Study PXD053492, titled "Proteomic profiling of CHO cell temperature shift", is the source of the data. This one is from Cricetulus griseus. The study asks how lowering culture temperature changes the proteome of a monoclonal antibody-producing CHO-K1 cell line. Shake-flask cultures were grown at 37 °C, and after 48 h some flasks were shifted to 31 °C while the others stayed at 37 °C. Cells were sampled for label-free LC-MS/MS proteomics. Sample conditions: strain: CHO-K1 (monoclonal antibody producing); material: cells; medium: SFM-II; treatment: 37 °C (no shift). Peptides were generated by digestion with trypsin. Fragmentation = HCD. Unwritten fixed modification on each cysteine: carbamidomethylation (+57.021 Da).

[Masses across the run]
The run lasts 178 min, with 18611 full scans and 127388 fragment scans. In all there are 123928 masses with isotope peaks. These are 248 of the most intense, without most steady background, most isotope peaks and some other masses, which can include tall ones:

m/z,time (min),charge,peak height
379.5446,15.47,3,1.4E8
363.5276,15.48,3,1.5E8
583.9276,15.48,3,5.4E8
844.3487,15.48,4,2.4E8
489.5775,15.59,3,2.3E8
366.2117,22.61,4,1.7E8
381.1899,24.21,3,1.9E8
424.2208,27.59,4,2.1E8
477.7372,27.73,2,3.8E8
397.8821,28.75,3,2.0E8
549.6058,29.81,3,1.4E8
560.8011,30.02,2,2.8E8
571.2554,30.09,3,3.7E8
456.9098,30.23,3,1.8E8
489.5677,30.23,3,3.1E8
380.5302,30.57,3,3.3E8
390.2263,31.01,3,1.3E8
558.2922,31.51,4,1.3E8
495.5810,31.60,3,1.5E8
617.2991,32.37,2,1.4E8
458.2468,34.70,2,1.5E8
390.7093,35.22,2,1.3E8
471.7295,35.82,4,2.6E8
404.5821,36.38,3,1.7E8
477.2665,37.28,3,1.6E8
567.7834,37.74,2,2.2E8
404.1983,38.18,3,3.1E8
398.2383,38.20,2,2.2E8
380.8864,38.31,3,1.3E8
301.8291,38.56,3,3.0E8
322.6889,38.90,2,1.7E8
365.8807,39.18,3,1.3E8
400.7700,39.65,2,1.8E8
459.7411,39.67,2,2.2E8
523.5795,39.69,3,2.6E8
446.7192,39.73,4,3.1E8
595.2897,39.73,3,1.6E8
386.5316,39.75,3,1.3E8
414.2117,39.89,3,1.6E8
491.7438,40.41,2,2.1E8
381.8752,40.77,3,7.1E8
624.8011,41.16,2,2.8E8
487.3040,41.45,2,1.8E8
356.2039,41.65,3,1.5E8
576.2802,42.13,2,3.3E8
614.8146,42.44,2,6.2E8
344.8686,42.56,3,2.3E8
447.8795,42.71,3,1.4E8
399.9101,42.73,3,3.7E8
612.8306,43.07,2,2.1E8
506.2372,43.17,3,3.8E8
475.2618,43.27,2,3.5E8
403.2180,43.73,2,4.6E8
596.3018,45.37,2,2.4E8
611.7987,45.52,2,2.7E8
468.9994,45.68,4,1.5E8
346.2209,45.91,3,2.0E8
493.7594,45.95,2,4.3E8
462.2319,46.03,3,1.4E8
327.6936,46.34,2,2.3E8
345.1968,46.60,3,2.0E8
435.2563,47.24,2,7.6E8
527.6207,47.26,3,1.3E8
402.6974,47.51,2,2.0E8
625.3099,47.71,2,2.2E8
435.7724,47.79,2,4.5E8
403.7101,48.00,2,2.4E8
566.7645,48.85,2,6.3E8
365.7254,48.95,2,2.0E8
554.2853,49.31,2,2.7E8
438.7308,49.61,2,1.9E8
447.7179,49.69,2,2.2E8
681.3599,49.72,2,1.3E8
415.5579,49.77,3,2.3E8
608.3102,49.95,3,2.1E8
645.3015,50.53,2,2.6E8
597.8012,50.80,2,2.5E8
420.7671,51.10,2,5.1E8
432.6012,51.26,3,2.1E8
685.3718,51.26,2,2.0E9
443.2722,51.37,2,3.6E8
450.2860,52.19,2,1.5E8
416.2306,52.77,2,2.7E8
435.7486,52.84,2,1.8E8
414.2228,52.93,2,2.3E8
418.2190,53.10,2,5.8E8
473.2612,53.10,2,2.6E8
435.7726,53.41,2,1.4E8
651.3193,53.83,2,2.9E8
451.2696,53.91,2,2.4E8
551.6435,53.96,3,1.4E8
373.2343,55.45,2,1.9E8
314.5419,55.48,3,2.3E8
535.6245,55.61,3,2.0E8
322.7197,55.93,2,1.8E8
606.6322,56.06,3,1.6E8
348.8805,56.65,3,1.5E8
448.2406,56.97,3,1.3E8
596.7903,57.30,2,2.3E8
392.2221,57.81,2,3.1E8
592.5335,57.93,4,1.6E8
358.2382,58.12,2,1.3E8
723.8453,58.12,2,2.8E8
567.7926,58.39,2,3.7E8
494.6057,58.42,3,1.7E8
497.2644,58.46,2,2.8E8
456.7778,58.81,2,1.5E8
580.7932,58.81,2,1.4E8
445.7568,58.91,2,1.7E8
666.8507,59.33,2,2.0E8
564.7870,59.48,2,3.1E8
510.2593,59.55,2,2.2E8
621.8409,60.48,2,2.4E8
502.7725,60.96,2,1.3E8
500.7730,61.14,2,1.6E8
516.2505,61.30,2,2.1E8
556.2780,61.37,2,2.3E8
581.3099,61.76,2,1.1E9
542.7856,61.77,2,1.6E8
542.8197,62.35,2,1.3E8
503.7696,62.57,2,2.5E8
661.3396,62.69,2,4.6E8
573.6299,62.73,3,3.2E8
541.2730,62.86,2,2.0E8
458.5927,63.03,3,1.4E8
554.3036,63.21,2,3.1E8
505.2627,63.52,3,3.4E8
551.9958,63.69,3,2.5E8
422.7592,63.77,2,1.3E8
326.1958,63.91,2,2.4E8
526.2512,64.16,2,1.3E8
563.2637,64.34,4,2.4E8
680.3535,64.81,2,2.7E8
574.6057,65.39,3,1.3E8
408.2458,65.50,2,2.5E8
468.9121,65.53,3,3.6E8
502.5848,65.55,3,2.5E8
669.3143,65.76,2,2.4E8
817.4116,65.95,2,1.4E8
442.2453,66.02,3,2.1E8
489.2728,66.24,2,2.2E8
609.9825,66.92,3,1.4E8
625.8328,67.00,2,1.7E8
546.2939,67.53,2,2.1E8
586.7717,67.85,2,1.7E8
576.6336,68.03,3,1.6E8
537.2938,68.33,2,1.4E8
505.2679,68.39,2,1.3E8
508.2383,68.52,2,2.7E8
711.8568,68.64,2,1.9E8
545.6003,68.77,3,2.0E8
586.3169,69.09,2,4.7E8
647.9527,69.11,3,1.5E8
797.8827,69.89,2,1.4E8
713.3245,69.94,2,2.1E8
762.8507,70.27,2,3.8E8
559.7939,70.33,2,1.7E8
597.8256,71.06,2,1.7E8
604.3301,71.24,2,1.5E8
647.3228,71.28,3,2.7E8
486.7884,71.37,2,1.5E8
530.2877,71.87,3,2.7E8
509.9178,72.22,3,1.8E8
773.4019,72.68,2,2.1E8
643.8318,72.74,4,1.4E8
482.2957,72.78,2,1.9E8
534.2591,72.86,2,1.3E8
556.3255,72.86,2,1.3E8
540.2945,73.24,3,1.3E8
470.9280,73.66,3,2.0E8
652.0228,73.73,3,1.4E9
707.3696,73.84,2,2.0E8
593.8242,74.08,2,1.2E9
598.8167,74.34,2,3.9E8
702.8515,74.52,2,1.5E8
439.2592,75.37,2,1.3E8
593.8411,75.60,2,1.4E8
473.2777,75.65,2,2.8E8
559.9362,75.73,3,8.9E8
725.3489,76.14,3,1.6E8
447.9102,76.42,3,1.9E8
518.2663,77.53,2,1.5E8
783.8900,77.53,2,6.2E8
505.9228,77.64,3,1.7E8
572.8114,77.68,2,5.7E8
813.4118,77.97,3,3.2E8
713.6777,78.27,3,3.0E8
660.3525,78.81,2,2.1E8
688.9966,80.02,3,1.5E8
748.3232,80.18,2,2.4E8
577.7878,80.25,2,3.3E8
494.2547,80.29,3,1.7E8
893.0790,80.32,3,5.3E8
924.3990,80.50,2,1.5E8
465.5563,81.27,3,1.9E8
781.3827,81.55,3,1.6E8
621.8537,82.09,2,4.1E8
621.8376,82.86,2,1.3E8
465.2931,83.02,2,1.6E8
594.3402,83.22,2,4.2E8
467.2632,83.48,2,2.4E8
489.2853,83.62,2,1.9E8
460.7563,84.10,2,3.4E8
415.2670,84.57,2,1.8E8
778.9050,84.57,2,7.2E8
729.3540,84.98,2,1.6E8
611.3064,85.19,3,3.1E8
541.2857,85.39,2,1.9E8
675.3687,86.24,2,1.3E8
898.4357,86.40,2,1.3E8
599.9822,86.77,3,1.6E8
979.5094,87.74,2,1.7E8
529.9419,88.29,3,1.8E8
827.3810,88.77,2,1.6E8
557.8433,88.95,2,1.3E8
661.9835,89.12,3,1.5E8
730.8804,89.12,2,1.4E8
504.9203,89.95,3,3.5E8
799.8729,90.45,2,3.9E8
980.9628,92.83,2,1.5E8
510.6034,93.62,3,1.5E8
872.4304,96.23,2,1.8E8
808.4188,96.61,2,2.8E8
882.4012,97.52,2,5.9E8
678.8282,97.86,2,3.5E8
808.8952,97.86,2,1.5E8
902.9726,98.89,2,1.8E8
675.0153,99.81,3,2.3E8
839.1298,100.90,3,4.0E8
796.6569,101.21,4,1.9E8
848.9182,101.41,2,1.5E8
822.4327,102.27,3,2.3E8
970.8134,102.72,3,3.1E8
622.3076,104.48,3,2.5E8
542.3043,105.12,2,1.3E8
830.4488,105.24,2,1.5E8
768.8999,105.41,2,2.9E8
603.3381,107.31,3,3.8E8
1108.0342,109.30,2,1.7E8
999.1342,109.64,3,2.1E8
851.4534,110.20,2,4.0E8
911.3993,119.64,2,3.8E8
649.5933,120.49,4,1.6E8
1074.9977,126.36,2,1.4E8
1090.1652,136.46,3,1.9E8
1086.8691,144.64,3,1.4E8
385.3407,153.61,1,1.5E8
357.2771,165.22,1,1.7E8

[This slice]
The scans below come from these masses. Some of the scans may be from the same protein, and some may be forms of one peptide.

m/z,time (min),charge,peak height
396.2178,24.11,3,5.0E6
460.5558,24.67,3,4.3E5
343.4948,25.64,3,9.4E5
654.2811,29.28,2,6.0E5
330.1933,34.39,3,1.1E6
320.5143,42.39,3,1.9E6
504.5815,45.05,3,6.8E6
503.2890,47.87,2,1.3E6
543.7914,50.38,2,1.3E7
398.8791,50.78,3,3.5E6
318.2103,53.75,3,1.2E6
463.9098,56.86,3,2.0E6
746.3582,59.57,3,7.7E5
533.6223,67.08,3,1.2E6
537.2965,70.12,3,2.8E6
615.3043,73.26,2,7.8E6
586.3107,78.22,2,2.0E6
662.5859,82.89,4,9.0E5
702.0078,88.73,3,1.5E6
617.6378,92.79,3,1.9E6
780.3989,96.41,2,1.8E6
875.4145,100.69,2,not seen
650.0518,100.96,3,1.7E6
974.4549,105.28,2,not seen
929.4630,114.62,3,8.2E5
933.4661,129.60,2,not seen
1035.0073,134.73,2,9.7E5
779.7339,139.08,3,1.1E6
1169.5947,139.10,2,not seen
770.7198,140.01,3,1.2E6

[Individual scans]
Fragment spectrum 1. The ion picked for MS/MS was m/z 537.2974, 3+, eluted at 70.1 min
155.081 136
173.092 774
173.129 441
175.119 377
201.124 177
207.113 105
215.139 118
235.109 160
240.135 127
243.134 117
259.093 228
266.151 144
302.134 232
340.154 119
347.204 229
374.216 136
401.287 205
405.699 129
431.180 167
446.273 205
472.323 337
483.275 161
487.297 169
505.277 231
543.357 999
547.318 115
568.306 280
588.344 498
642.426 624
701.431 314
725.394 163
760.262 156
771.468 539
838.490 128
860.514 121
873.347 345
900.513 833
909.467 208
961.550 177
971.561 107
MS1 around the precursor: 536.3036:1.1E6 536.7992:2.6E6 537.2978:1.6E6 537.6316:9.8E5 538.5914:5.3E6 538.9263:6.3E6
Marked peaks: y1 +R 175.119, y3 +AQ 374.216, y4 +L 487.297, y5 +T 588.344, y6 +L 701.431, b2 +GP 155.081, b7 2+ 405.699, b8 +V 909.467
Call: GPLREPCVLTLAQR
Assignment confidence: secure, 99%
Likely co-fragmented peptide: TAEEVAALIR/2 at m/z 536.80, with b2 173.092, b3 302.134, y3 401.287, b4 431.180, y4 472.323, y5 543.357, y6 642.426, y7 771.468, y8 900.513

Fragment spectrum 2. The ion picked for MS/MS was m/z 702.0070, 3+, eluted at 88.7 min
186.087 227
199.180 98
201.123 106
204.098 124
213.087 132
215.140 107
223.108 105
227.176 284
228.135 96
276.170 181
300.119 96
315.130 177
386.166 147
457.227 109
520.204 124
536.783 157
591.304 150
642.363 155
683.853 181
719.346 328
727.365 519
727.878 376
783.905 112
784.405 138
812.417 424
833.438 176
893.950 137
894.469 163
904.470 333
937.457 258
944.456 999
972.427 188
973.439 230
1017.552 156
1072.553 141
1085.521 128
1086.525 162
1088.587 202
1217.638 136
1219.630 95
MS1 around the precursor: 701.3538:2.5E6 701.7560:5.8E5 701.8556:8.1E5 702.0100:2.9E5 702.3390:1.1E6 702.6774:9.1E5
Marked peaks: y6 719.346, y8 +PQ 944.456, y9 +K 1072.553, y9 2+ 536.783, y10 +F 1219.630, y11 2+ +F 683.853, y12 2+ +S 727.365, y13 2+ +L 783.905, y14 2+ +G 812.417, y15 2+ +Y 893.950, y16 2+ +S 937.457, b2-H2O 213.087, b3-H2O 300.119, b5-H2O 520.204, internal LS 201.123, internal FK 276.170, y13 2+ 13C 784.405
Call: ETSYGLSFFKPQPGNFER
Assignment confidence: secure, 99%

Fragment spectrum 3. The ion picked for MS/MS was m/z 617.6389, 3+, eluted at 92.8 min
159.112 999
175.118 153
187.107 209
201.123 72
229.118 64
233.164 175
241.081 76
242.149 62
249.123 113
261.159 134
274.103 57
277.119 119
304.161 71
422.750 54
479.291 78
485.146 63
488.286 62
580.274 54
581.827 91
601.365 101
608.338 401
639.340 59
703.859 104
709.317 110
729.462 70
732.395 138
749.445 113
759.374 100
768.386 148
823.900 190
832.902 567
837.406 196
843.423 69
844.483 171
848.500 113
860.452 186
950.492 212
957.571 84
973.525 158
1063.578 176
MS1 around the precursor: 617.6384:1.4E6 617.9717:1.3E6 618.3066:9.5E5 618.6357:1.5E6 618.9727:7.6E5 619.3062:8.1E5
Marked peaks: y1 +R 175.118, y2 +E 304.161, y4 +FE 580.274, y5 +E 709.317, y6 +K 837.406, y7 +L 950.492, y8 +L 1063.578, y9 2+ +V 581.827, y10 2+ +D 639.340, y11 2+ +E 703.859, y12 2+ +E 768.386, y13 2+ +E 832.902, b2 +SV 187.107, y12-H2O 2+ 759.374, y13-H2O 2+ 823.900, a2 159.112, internal VE-CO 201.123, internal VE 229.118, internal EF-CO 249.123, internal EF 277.119
Call: SVEEEDVLLKEFEER
Assignment confidence: secure, 99%

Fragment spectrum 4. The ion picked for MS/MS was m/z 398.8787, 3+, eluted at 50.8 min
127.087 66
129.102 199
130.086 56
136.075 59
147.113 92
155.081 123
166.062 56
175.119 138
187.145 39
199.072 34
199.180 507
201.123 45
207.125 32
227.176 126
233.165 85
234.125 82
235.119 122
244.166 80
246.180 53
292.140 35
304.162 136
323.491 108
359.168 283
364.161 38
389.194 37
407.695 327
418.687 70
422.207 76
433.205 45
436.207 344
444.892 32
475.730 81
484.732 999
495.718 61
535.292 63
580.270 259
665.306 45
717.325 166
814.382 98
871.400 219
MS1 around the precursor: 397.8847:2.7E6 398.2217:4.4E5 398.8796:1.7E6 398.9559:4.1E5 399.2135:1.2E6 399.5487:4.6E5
Marked peaks: y1 +R 175.119, y2 +E 304.162, y3 +E 433.205, y4 +F 580.270, y5 +H 717.325, y5 2+ 359.168, y6 +P 814.382, y6 2+ 407.695, y7 +G 871.400, y7 2+ 436.207, y8 2+ +P 484.732, y8 3+ 323.491, b2 +IL 227.176, y8-H2O 2+ 475.730, a2 199.180, internal PG-CO 127.087, internal PG 155.081, internal PH-CO 207.125, internal PH 235.119, internal GPH 292.140, internal PGPH 389.194, internal PGPHFE 665.306
Call: ILPGPHFEER
Assignment confidence: secure, 99%

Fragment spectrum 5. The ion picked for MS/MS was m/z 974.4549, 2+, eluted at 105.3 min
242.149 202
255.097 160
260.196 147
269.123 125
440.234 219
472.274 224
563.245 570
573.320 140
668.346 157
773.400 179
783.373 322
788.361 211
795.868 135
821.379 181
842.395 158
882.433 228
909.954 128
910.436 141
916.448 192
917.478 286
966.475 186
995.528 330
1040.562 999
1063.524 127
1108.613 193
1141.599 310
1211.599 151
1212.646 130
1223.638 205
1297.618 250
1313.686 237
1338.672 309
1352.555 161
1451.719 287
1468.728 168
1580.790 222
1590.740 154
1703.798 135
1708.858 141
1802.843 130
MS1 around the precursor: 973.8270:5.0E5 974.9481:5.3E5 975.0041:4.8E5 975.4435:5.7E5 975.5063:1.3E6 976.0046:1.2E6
Against scan 2, this peptide measures about 156.10 Da lighter. Shifted by that mass: scan 2's y6 to 563.245 (y5 here), y8 to 788.361 (y7 here), y9 to 916.448 (y8 here), y10 to 1063.524 (y9 here).
Marked peaks: y5 563.245, y7 +PQ 788.361, y8 +K 916.448, y9 +F 1063.524, y11 +SF 1297.618, y16 2+ 909.954
Call: ETSYGLSFFKPQPGNFE
Assignment confidence: probable, 90%

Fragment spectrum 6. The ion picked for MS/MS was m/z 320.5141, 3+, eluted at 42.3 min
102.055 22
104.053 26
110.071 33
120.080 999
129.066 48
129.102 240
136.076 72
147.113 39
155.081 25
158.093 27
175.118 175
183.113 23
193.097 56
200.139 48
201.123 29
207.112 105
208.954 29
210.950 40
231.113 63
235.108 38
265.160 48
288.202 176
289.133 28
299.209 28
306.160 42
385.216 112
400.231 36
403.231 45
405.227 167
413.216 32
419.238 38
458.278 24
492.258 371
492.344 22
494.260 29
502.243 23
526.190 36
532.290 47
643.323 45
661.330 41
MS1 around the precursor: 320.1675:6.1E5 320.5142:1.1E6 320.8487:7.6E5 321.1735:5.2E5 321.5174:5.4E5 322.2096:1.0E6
Marked peaks: y1 +R 175.118, y2 +I 288.202, y3 +N[Ammonia-loss] 385.216, y4 +F 532.290, y5 +E 661.330, b2 +AK 200.139, b3 +V 299.209, y1-NH3 158.093, y5-H2O 643.323, b2-NH3 183.113, imm. E 102.055, imm. F 120.080
Call: AKVEFN[Ammonia-loss]IR
Assignment confidence: favoured, 75%

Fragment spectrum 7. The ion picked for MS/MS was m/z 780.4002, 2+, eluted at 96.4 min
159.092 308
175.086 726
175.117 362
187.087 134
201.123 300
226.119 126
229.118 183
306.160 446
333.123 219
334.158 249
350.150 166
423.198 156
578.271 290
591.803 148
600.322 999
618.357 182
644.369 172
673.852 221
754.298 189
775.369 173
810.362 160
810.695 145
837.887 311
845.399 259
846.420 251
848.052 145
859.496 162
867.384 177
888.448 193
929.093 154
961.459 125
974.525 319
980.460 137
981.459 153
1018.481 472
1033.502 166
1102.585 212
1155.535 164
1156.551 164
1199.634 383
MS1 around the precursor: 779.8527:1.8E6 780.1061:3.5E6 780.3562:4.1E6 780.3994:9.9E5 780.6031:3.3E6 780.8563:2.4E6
Marked peaks: y1 +R 175.117, y7 775.369, y8 +L 888.448, b2 +IS 201.123, y11-NH3 1156.551, imm. W 159.092
Call: ISWDGILNAEQTGR
Assignment confidence: probable, 90%

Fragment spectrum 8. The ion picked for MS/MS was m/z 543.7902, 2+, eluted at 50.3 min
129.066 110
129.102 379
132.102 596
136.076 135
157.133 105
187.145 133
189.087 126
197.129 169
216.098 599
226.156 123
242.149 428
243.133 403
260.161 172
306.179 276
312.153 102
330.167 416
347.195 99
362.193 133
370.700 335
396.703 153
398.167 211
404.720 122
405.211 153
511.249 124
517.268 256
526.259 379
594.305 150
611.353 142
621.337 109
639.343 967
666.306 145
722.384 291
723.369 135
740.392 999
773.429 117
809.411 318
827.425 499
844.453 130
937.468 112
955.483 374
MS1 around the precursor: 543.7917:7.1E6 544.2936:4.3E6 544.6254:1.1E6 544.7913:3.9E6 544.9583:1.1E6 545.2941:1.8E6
Marked peaks: y1 +L 132.102, y2 +Q 260.161, y3 +S 347.195, b2 +KP 226.156, b5 +AND 526.259, b6 +I 639.343, b7 +T 740.392, b7 2+ 370.700, b8 +S 827.425, b9 +Q 955.483, y2-H2O 242.149, y2-NH3 243.133, y3-NH3 330.167, b6-H2O 621.337, b7-H2O 722.384, b7-NH3 723.369, b7-NH3 2+ 362.193, b8-H2O 809.411, b8-H2O 2+ 405.211, b9-H2O 937.468, a6 611.353, internal TS 189.087, internal SQ 216.098, internal PAND 398.167, internal PANDI 511.249
Call: KPANDITSQL
Assignment confidence: secure, 99%

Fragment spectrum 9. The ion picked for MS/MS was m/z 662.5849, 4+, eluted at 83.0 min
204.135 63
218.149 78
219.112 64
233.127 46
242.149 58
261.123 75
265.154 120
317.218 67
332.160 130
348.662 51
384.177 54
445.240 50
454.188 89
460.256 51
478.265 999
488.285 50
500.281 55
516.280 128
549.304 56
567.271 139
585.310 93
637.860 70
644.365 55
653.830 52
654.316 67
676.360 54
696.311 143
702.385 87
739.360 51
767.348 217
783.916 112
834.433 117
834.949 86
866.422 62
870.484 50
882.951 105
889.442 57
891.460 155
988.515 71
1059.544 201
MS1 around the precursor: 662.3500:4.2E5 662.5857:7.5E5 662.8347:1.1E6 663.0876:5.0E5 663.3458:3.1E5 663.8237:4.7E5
Marked peaks: y2 +GK 204.135, y3 +L 317.218, y12 2+ 637.860, y13 2+ +E 702.385, y14 2+ +Y 783.916, y15 2+ +T 834.433, y16 2+ +N 891.460, b4 454.188, b5 +L 567.271, b6 +E 696.311, b6 2+ 348.662, b7 +A 767.348, b7 2+ 384.177, b8 +V 866.422, y16-NH3 2+ 882.951
Call: HAMNLEAVNTYEGTHDIHALILGK
Assignment confidence: probable, 90%

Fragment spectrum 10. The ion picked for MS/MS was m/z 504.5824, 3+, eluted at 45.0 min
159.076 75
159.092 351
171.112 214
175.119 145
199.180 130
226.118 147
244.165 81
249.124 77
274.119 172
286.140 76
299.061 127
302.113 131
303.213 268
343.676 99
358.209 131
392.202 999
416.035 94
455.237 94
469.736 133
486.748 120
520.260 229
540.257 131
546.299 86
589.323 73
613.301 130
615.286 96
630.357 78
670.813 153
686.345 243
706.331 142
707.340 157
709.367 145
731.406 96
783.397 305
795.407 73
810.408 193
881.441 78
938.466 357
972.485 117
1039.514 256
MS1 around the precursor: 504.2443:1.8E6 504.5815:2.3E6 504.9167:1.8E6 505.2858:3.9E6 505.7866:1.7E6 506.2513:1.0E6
Marked peaks: y1 +R 175.119, y2 +K 303.213, y4 +QD 546.299, y5 +Y 709.367, y6 +T 810.408, y7 +A 881.441, y8 +G 938.466, y8 2+ 469.736, y9 +T 1039.514, y9 2+ 520.260, y10 2+ +W 613.301, y11 2+ +D 670.813, y12 2+ +A 706.331, b2 +VA 171.112, b3 +D 286.140, internal TG 159.076, internal DW-CO 274.119, internal DW 302.113, imm. W 159.092
Call: VADWTGATYQDKR as its M+1 isotope
Assignment confidence: probable, 90%

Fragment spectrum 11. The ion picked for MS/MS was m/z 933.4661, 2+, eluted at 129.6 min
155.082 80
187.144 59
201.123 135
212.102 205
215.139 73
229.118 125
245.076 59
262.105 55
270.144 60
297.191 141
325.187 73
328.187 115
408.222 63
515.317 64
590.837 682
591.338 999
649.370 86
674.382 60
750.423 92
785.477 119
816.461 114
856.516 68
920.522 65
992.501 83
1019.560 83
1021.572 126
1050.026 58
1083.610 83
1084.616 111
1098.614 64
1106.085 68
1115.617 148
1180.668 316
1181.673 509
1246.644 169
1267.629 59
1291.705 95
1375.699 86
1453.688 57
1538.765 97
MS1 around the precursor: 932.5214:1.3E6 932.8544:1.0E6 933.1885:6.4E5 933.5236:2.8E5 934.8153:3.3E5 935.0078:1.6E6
Marked peaks: y5 515.317, y8 +GML 816.461, y11 +GEL 1115.617, y12 +M 1246.644, y13 +E 1375.699, y14 +Y 1538.765, b2 +DI 229.118, b3 +V 328.187, a2 201.123
Call: DIVYEMGELGMLGPTIK
Assignment confidence: probable, 90%
Likely co-fragmented peptide: AVTPPMPLLTPATPGGLPPAAAVAAAAATAK/3 at m/z 932.19, with y8 674.382, b9 920.522, b10 1021.572, y13 1083.610, y14 1180.668

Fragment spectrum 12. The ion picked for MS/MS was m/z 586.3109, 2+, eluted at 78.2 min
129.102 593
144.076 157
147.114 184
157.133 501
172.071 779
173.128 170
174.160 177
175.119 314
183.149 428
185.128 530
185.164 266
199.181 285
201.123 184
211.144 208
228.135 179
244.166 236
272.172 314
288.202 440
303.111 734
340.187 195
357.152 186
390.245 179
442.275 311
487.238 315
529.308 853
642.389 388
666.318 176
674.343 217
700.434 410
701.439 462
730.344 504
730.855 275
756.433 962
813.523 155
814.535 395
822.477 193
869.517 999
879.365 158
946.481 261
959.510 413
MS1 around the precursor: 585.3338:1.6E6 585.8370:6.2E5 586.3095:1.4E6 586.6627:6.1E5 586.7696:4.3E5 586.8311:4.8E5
Marked peaks: y1 +R 175.119, y4 +PIG 442.275, y5 +S 529.308, y6 +I 642.389, y7 +N 756.433, y8 +L 869.517, b2 +NG 172.071, b3 +M 303.111, a2 144.076, internal IS-CO 173.128, internal PI-CO 183.149, internal IS 201.123, internal PI 211.144, internal LN 228.135
Call: NGMLNISPIGR
Assignment confidence: probable, 90%

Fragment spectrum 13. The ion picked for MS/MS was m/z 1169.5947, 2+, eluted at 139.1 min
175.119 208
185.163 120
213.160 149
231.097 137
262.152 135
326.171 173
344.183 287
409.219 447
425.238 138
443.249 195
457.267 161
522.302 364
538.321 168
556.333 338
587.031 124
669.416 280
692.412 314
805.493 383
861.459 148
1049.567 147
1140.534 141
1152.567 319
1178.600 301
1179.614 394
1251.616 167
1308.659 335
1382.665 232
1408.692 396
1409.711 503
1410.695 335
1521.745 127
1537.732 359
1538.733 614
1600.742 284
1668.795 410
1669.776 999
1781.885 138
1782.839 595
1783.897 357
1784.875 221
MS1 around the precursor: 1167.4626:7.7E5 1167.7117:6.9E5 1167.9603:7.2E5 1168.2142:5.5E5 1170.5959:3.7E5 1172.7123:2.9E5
Marked peaks: y1 +R 175.119, y2 +S 262.152, y3 +F 409.219, y4 +I 522.302, y6 +GL 692.412, y7 +L 805.493, y9 +ED 1049.567, y10 +E 1178.600, y12 +TE 1408.692, y13 +E 1537.732, y14 +M 1668.795, y15 +L 1781.885, b2 +VL 213.160, b4 +TE 443.249, b5 +L 556.333, b6 +L 669.416, b4-H2O 425.238, b5-H2O 538.321, a2 185.163, internal TE 231.097, internal LTE-H2O 326.171, internal LTE 344.183, internal LTEL 457.267, y13 13C 1538.733
Call: VLTELLMETEEEDLGLIFSR as its M+1 isotope
Assignment confidence: secure, 99%

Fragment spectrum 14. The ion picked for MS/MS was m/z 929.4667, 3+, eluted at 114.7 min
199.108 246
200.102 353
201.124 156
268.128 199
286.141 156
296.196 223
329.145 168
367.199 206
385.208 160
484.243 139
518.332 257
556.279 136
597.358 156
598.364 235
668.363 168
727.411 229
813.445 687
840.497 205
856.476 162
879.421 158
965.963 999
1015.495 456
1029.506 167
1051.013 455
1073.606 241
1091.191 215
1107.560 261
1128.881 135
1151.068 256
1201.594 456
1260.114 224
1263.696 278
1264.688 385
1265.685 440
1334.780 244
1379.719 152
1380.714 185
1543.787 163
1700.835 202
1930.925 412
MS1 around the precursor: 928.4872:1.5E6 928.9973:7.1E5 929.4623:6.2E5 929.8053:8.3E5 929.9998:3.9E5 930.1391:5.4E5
Marked peaks: y16 1930.925, y16 2+ 965.963, y17 2+ +V 1015.495, y18 2+ +A 1051.013, y19 2+ +L 1107.560, y20 2+ +S 1151.068, y21 2+ +T 1201.594, b2 +TP 199.108, b3 +S 286.141, b4 +V 385.208, b9 856.476, b3-H2O 268.128, b4-H2O 367.199, b7-H2O 668.363, internal VT 201.124
Call: TPSVTSLAVPTTVEELEDEVEREQK
Assignment confidence: probable, 90%

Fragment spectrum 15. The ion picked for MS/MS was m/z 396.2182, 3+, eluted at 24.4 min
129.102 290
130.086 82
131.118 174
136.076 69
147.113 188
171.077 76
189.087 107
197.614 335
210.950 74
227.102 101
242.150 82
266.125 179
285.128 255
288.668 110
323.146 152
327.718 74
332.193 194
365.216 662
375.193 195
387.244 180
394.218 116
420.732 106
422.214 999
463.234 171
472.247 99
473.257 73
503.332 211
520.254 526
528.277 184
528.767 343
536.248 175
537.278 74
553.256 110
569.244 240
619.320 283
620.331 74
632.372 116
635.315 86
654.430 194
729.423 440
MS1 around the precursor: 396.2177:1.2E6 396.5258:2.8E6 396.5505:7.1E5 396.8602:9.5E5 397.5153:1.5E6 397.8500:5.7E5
Marked peaks: y1 +K 147.113, y4 +SIR 503.332, y5 +E 632.372, y6 +P 729.423, y6 2+ 365.216, y8 2+ +SE 473.257, y9 2+ +Q 537.278, b2 +LQ 242.150, y1-H2O 129.102, y1-NH3 130.086, y7-H2O 2+ 420.732, y9-H2O 2+ 528.277, y9-NH3 2+ 528.767
Call: LQSEPESIRK
Assignment confidence: secure, 99%

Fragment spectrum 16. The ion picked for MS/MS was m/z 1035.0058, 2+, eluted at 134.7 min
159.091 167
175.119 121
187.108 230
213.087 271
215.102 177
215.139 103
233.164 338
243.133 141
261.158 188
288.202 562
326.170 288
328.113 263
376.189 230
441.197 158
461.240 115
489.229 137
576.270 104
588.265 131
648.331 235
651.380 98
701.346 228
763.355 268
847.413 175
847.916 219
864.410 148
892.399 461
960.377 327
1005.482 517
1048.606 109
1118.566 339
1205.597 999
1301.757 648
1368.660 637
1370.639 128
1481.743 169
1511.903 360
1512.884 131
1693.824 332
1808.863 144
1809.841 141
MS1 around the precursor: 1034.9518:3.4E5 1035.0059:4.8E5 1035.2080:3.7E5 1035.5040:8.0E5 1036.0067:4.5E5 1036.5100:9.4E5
Marked peaks: y1 +R 175.119, y2 +L 288.202, y6 648.331, y7 +D 763.355, y8 +E 892.399, y9 +L 1005.482, y10 +L 1118.566, y11 +S 1205.597, y12 +Y 1368.660, y13 +L 1481.743, y15 +PD 1693.824, y15 2+ 847.413, y16 +D 1808.863, b2 +FL 261.158, b3 +D 376.189, b5 +PD 588.265, b6 +L 701.346, b7 +Y 864.410, a2 233.164, internal DP 213.087, internal LE-CO 215.139, internal LE 243.133, internal LDP 326.170, internal DPD 328.113, internal LDPD 441.197, y15 2+ 13C 847.916
Call: FLDPDLYSLLEDSTGDLR
Assignment confidence: secure, 99%

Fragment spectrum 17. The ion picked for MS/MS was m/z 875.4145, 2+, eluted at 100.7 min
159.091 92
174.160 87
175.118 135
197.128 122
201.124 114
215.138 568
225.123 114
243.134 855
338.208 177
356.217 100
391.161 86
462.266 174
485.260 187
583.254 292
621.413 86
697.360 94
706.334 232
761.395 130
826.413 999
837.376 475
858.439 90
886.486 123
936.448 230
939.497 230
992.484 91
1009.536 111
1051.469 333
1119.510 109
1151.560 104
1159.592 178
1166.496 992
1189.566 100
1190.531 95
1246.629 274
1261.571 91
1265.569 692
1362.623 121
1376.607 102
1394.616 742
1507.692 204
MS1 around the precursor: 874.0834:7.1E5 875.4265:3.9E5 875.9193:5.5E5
Marked peaks: y1 +R 175.118, y4 +SSL 462.266, y6 +ED 706.334, y7 +M 837.376, y8 +V 936.448, y9 +D 1051.469, y10 +D 1166.496, y11 +V 1265.569, y12 +E 1394.616, y13 +I 1507.692, b2 +EL 243.134, b3 +I 356.217, b4 +E 485.260, y12-H2O 1376.607, b2-H2O 225.123, b3-H2O 338.208, a2 215.138, internal SL 201.124
Call: ELIEVDDVMEDSSLR
Assignment confidence: secure, 99%

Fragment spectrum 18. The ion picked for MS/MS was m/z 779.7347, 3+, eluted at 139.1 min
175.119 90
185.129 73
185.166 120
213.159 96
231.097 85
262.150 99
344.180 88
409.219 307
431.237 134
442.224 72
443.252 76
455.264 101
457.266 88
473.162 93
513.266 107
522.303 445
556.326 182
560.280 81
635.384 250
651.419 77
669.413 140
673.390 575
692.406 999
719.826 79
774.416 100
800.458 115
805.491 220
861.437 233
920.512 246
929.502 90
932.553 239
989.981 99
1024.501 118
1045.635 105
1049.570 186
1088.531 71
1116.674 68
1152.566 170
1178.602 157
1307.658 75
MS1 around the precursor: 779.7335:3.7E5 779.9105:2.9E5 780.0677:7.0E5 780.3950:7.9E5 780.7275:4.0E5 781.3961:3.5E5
Marked peaks: y1 +R 175.119, y2 +S 262.150, y3 +F 409.219, y4 +I 522.303, y5 +L 635.384, y6 +G 692.406, y7 +L 805.491, y8 +D 920.512, y9 +E 1049.570, y10 +E 1178.602, y11 +E 1307.658, b2 +VL 213.159, b4 +TE 443.252, b5 +L 556.326, b6 +L 669.413, b7 +M 800.458, b8 +E 929.502, a2 185.166, internal TE 231.097, internal LTE 344.180, internal LTEL 457.266
Call: VLTELLMETEEEDLGLIFSR
Assignment confidence: secure, 99%
Likely co-fragmented peptide: LAIQEALSMMVGAYSTLEGAQR/3 at m/z 780.39, with b2 185.129, y4 431.237, y5 560.280, y8 861.437, y9 1024.501, y11 1152.566

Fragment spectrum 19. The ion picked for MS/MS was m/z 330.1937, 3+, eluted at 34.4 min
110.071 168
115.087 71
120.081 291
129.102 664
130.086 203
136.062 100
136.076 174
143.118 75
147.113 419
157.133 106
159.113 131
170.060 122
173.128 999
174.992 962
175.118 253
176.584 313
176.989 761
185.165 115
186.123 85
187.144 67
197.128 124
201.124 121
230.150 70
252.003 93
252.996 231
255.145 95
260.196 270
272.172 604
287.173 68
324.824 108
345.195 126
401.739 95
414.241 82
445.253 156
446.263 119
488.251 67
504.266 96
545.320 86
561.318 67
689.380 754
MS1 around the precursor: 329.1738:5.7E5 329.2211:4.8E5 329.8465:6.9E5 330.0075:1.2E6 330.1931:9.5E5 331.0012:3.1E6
Marked peaks: y1 +K 147.113, y2 +L 260.196, y4 +DE 504.266, y6 +GK 689.380, y6 2+ 345.195, y7 2+ +I 401.739, y8 2+ +S 445.253, y1-H2O 129.102, y1-NH3 130.086, a2 159.113
Call: VSIGKDELK
Assignment confidence: secure, 99%

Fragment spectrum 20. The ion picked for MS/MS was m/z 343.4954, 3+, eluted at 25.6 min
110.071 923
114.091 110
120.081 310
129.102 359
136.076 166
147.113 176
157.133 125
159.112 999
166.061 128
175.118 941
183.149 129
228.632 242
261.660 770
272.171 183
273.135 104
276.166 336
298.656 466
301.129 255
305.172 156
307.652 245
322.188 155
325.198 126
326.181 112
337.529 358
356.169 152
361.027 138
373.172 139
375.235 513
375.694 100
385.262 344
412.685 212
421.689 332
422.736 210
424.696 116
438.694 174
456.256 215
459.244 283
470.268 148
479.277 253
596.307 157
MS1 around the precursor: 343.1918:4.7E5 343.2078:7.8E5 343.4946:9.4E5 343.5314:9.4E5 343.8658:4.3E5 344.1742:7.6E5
Marked peaks: y1 +R 175.118, y2 +F 322.188, y3 +H 459.244, y4 +H 596.307, y4 2+ 298.656, y5 2+ +D 356.169, y6 2+ +M 421.689, y6-H2O 2+ 412.685, a2 159.112, imm. H 110.071, imm. F 120.081
Call: SVMDHHFR
Assignment confidence: secure, 99%

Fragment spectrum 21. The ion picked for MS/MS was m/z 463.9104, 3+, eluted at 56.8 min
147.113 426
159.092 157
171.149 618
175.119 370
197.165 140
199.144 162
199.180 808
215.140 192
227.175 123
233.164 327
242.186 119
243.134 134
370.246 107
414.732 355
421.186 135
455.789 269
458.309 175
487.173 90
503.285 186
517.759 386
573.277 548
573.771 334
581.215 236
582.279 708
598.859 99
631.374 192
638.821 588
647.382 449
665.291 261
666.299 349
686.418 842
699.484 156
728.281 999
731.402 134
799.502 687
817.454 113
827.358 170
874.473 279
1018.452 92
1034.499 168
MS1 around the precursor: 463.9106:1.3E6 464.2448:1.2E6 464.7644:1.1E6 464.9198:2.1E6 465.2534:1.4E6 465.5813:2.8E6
Marked peaks: y1 +K 147.113, y4 +DQL 503.285, y5 +K 631.374, y6 +W 817.454, y7 +G 874.473, y8 +C 1034.499, y8 2+ 517.759, y9 2+ +E 582.279, y10 2+ +I 638.821, b2 +LI 227.175, b5 +ECG 573.277, y2-H2O 242.186, y3-H2O 370.246, y9-NH3 2+ 573.771, a2 199.180, imm. W 159.092
Call: LIECGWKDQLK
Assignment confidence: secure, 99%

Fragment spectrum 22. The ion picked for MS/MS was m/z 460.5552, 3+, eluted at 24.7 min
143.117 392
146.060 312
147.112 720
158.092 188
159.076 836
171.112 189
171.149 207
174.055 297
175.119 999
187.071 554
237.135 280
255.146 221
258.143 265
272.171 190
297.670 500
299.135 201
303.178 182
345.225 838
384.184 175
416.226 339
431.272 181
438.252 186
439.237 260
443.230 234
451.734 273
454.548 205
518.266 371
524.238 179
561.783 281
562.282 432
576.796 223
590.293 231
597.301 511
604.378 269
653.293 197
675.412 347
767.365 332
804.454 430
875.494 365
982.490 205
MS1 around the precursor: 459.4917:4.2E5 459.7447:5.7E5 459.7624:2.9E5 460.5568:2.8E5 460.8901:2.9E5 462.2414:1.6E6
Marked peaks: y1 +R 175.119, y5 604.378, y6 +A 675.412, y7 +E 804.454, y8 +A 875.494, y8 2+ 438.252, y9 2+ +C 518.266, y10 2+ +S 561.783, y11 2+ +A 597.301, b2 +GE 187.071, y1-NH3 158.092, a2 159.076
Call: GEASCAEATSIKR
Assignment confidence: secure, 99%

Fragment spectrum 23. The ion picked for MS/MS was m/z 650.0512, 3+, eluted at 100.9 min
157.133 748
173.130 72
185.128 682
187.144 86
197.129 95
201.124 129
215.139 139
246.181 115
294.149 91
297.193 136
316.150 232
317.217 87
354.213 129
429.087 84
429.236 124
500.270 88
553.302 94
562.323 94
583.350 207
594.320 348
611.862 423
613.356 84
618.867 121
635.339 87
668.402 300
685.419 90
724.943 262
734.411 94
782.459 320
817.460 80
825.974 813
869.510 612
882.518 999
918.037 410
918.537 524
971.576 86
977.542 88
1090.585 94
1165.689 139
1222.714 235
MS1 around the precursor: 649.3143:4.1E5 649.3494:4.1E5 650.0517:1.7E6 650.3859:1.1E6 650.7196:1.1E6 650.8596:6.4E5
Marked peaks: y2 +VK 246.181, y3 +A 317.217, y7 685.419, y9 +PS 869.510, y12 +PAK 1165.689, y12 2+ 583.350, y13 +G 1222.714, y13 2+ 611.862, y14 2+ +L 668.402, y15 2+ +L 724.943, y16 2+ +D 782.459, y17 2+ +S 825.974, y18 2+ +L 882.518, y19 2+ +A 918.037, b2 +LA 185.128, b5 +LSD 500.270, b6 +L 613.356, y17-NH3 2+ 817.460, a2 157.133, internal LS-CO 173.130, internal LS 201.124, internal PAK 297.193, internal LSD 316.150, internal GPAK 354.213, internal LSDL 429.236, internal PSPSLA 553.302, y19 2+ 13C 918.537
Call: LALSDLLGPAKPSPSLAAVK
Assignment confidence: secure, 99%

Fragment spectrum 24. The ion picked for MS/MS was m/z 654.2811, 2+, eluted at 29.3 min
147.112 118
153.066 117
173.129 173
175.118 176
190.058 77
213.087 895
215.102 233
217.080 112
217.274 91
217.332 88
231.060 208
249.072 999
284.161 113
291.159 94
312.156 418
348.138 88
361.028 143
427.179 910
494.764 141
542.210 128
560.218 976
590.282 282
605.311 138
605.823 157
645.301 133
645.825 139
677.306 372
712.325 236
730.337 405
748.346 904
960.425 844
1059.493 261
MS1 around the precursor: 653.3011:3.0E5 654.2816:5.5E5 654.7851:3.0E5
Marked peaks: y2 +DD 249.072, y3 +V 348.138, y5 +PD 560.218, b2 +TD 217.080, b6 590.282, b7 +S 677.306, b8 +A 748.346, b10 +PD 960.425, b11 +V 1059.493, y2-H2O 231.060, y5-H2O 542.210, b8-H2O 730.337, internal PD 213.087, internal DV 215.102, internal PDV 312.156, internal PDVD 427.179
Call: TDKSSASAPDVDD
Assignment confidence: secure, 99%

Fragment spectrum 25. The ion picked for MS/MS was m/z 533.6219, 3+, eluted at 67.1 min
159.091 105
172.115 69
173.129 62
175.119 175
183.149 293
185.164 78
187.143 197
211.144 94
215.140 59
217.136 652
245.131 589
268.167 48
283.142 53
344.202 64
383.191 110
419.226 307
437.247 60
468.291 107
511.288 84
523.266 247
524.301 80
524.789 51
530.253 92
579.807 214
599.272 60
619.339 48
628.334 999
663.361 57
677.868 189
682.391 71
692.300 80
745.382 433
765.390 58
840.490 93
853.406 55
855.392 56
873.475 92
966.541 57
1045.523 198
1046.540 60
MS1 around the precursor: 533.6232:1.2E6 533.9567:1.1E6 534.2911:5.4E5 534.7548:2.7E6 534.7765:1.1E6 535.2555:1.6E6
Marked peaks: y1 +R 175.119, y7 745.382, y8 +K 873.475, y10 +GD 1045.523, y10 2+ 523.266, y11 2+ +I 579.807, y12 2+ +P 628.334, y13 2+ +V 677.868, b2 +ML 245.131, b3 +V 344.202, b8-NH3 2+ 419.226, a2 217.136, internal PI-CO 183.149, internal PI 211.144, internal PIG 268.167, internal PIGD 383.191, internal PIGDK 511.288
Call: MLVPIGDKPSSIADR
Assignment confidence: secure, 99%

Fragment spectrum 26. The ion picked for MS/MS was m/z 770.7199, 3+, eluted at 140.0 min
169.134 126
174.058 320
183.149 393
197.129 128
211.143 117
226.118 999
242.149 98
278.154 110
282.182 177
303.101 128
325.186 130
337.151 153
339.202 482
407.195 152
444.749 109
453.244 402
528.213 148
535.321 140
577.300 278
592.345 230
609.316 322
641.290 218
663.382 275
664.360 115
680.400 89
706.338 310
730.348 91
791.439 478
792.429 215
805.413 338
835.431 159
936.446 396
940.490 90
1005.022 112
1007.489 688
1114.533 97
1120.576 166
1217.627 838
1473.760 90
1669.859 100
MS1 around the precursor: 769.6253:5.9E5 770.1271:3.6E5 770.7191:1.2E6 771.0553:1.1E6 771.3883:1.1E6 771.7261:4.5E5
Marked peaks: y2 +MK 278.154, y3 +E 407.195, y5 +GL 577.300, y6 +E 706.338, y7 +V 805.413, y8 +M 936.446, y9 +A 1007.489, y10 +L 1120.576, y11 +P 1217.627, y11 2+ 609.316, y14 +GAQ 1473.760, y16 +PV 1669.859, y16 2+ 835.431, b1 +[Acetyl]-M 174.058, b2 +E 303.101, b4 +PQ 528.213, b5 +L 641.290, internal PV-CO 169.134, internal LP-CO 183.149, internal PV 197.129, internal LP 211.143, internal PQ 226.118, internal QL 242.149, internal PLA 282.182, internal PVGA 325.186, internal PQL 339.202, internal PVGAQ 453.244, internal PQLPV 535.321, internal PQLPVG 592.345
Call: [Acetyl]-MEPQLPVGAQPLAMVEGLEMK
Assignment confidence: secure, 99%

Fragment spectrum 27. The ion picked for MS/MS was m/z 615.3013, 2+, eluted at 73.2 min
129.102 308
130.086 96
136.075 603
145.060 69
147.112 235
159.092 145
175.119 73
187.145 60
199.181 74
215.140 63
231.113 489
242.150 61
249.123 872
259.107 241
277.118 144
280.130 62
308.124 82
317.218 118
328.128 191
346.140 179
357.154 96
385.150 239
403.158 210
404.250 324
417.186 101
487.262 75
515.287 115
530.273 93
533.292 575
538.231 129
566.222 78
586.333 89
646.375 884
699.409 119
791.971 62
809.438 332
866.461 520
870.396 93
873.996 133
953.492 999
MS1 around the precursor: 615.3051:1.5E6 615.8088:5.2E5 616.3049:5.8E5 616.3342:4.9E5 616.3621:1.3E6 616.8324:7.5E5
Marked peaks: y1 +K 147.112, y3 +GL 317.218, y4 +S 404.250, y5 +E 533.292, y6 +I 646.375, y7 +Y 809.438, y8 +G 866.461, y9 +S 953.492, b2 +EF 277.118, y1-H2O 129.102, y1-NH3 130.086, y5-H2O 515.287, b2-H2O 259.107, b3-H2O 346.140, b4-H2O 403.158, b5-H2O 566.222, a2 249.123, internal SG 145.060, internal SGY 308.124, imm. Y 136.075
Call: EFSGYIESGLK
Assignment confidence: secure, 99%

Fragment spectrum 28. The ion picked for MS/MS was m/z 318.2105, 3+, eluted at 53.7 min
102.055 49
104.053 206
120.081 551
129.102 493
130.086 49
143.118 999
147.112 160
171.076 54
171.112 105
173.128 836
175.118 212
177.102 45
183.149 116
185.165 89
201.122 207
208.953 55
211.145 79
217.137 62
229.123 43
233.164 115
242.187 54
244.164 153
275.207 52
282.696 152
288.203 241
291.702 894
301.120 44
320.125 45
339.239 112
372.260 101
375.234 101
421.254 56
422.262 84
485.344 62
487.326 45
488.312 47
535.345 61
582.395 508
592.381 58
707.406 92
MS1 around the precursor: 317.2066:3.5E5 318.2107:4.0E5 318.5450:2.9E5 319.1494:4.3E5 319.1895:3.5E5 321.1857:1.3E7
Marked peaks: y1 +K 147.112, y2 +P 244.164, y3 +K 372.260, y4 +I 485.344, y5 +P 582.395, y5 2+ 291.702, b2 +GL 171.112, y1-H2O 129.102, y1-NH3 130.086, a2 143.118, internal LS-CO 173.128, internal LP-CO 183.149, internal LS 201.122, internal LP 211.145, internal IK 242.187, internal PIK 339.239
Call: GLSLPIKPK
Assignment confidence: secure, 99%

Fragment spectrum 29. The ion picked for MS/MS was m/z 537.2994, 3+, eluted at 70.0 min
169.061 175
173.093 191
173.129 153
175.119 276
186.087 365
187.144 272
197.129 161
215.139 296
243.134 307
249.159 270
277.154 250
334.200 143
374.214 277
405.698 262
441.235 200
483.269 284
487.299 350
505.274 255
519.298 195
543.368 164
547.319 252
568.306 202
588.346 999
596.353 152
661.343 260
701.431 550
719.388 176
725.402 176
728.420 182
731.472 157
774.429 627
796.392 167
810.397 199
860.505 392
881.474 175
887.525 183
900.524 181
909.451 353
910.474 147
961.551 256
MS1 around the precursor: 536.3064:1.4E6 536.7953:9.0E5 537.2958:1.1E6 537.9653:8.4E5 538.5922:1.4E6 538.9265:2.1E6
The same precursor as scan 1 and at about the same time. The peaks in common include that scan's b7 2+, b8, y1, y3, y4, y5 and y6.
Marked peaks: y1 +R 175.119, y3 +AQ 374.214, y4 +L 487.299, y5 +T 588.346, y6 +L 701.431, b5 2+ 277.154, b7 +PC 810.397, b7 2+ 405.698, b8 +V 909.451
Call: GPLREPCVLTLAQR
Assignment confidence: secure, 99%

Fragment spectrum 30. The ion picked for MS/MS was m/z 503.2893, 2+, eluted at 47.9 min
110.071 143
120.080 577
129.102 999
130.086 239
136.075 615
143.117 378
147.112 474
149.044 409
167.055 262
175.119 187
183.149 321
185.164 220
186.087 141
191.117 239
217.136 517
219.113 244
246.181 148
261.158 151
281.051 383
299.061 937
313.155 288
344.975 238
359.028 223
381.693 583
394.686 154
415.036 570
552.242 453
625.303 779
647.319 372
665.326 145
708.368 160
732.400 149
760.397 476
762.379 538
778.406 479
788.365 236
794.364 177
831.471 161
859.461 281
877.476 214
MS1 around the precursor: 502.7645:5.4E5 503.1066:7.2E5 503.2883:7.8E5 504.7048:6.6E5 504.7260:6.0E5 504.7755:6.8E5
Marked peaks: y1 +R 175.119, y6 778.406, y7 +V 877.476, b6 732.400, b7 +V 831.471, y6-H2O 760.397, y7-H2O 859.461, imm. F 120.080
Call: KVFEDIVR
Assignment confidence: secure, 99%

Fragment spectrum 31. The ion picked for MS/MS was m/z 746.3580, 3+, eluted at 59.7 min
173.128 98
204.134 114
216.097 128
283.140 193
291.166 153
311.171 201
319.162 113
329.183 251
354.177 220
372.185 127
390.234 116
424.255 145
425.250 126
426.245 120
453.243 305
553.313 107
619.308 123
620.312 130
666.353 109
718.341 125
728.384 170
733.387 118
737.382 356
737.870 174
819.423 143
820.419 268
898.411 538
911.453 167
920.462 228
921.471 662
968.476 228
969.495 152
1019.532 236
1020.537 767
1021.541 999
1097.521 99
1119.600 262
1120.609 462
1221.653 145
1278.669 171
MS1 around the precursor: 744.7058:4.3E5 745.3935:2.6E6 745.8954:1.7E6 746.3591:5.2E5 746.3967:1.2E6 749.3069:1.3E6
Marked peaks: y2 +GK 204.134, y3 +D 319.162, y9 911.453, y10 +G 968.476, y11 +E 1097.521, y18 2+ 898.411, b2 +QS 216.097, b3 +L 329.183, b3-H2O 311.171, b4-H2O 424.255, internal PAN 283.140
Call: QSLLPANEGTEEGPSASHIDGK
Assignment confidence: probable, 90%

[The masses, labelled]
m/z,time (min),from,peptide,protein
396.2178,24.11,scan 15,LQSEPESIRK,Clta
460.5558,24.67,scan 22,GEASCAEATSIKR,QTRT2
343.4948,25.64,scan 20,SVMDHHFR,Serbp1
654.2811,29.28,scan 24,TDKSSASAPDVDD,Serbp1
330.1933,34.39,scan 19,VSIGKDELK,"Negative elongation factor complex member C/D, Th1l (A0A8C2MF80)"
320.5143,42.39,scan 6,AKVEFN[Ammonia-loss]IR (uncertain),"Serbp1, if the peptide is right"
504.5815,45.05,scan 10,VADWTGATYQDKR as its M+1 isotope,Eif3d
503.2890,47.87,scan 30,KVFEDIVR,Ocrl
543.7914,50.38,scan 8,KPANDITSQL,Serbp1
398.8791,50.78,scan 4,ILPGPHFEER,Vps33a
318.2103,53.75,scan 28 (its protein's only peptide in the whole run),GLSLPIKPK,Transformation/transcription domain-associated protein (A0A8C2M7X8) (rests on one peptide)
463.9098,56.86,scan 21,LIECGWKDQLK,ENY2
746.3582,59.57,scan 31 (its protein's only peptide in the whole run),QSLLPANEGTEEGPSASHIDGK,Tight junction-associated protein 1 (A0A061IQH4) (rests on one peptide)
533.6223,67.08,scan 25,MLVPIGDKPSSIADR,Samm50
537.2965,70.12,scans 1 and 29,GPLREPCVLTLAQR,Ocrl
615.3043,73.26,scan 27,EFSGYIESGLK,Anxa7
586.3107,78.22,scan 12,NGMLNISPIGR,Pmm1
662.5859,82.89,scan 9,HAMNLEAVNTYEGTHDIHALILGK,"Glutaryl-CoA dehydrogenase, mitochondrial (A0A8C2M4Z8)"
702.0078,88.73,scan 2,ETSYGLSFFKPQPGNFER,Samm50
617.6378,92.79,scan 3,SVEEEDVLLKEFEER,U3 small nucleolar RNA-associated protein 14-like A (G3H3X5)
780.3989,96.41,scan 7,ISWDGILNAEQTGR,Nucleolar MIF4G domain-containing protein 1 (A0A8C2MMT3)
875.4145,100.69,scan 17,ELIEVDDVMEDSSLR,GPN-loop GTPase 3 (A0A061I6M1)
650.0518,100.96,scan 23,LALSDLLGPAKPSPSLAAVK,U3 small nucleolar RNA-associated protein 14-like A (G3H3X5)
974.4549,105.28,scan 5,ETSYGLSFFKPQPGNFE,Samm50
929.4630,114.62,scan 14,TPSVTSLAVPTTVEELEDEVEREQK,U3 small nucleolar RNA-associated protein 14-like A (G3H3X5)
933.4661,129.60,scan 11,DIVYEMGELGMLGPTIK,"Glutaryl-CoA dehydrogenase, mitochondrial (A0A8C2M4Z8)"
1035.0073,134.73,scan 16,FLDPDLYSLLEDSTGDLR,GPN-loop GTPase 3 (A0A061I6M1)
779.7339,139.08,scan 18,VLTELLMETEEEDLGLIFSR,Nucleolar MIF4G domain-containing protein 1 (A0A8C2MMT3)
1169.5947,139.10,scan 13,VLTELLMETEEEDLGLIFSR as its M+1 isotope,Nucleolar MIF4G domain-containing protein 1 (A0A8C2MMT3)
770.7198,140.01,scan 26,[Acetyl]-MEPQLPVGAQPLAMVEGLEMK,Ocrl

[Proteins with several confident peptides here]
- Scans 1, 26, 29 and 30: 3 peptides of Inositol polyphosphate 5-phosphatase OCRL (Ocrl, A0A8C2M2J4). These scans cover residues 1-35 and 544-551 of its 900 residues.
- Scans 2, 5 and 25: 3 peptides of Sorting and assembly machinery component 50 homolog (Samm50, A0A9J7JBV5). These scans cover residues 169-186 and 322-336 of its 469 residues.
- Scans 3, 14 and 23: 3 peptides of U3 small nucleolar RNA-associated protein 14-like A (I79_004966, G3H3X5). These scans cover residues 87-106, 413-427 and 566-590 of its 768 residues.
- Scans 7, 13 and 18: 2 peptides of Nucleolar MIF4G domain-containing protein 1 (A0A8C2MMT3). These scans cover residues 590-603 and 779-798 of its 855 residues.
- Scans 8, 20 and 24: 3 peptides of Plasminogen activator inhibitor 1 RNA-binding protein isoform X2 (Serbp1, A0A8C2MCV4). These scans cover residues 337-354 and 387-399 of its 407 residues. Scan 6 may belong here too.
- Scans 9 and 11: 2 peptides of Glutaryl-CoA dehydrogenase, mitochondrial (A0A8C2M4Z8). These scans cover residues 92-108 and 400-423 of its 435 residues.
- Scans 16 and 17: 2 peptides of GPN-loop GTPase 3 (H671_4g11509, A0A061I6M1). These scans cover residues 56-70 and 133-150 of its 227 residues.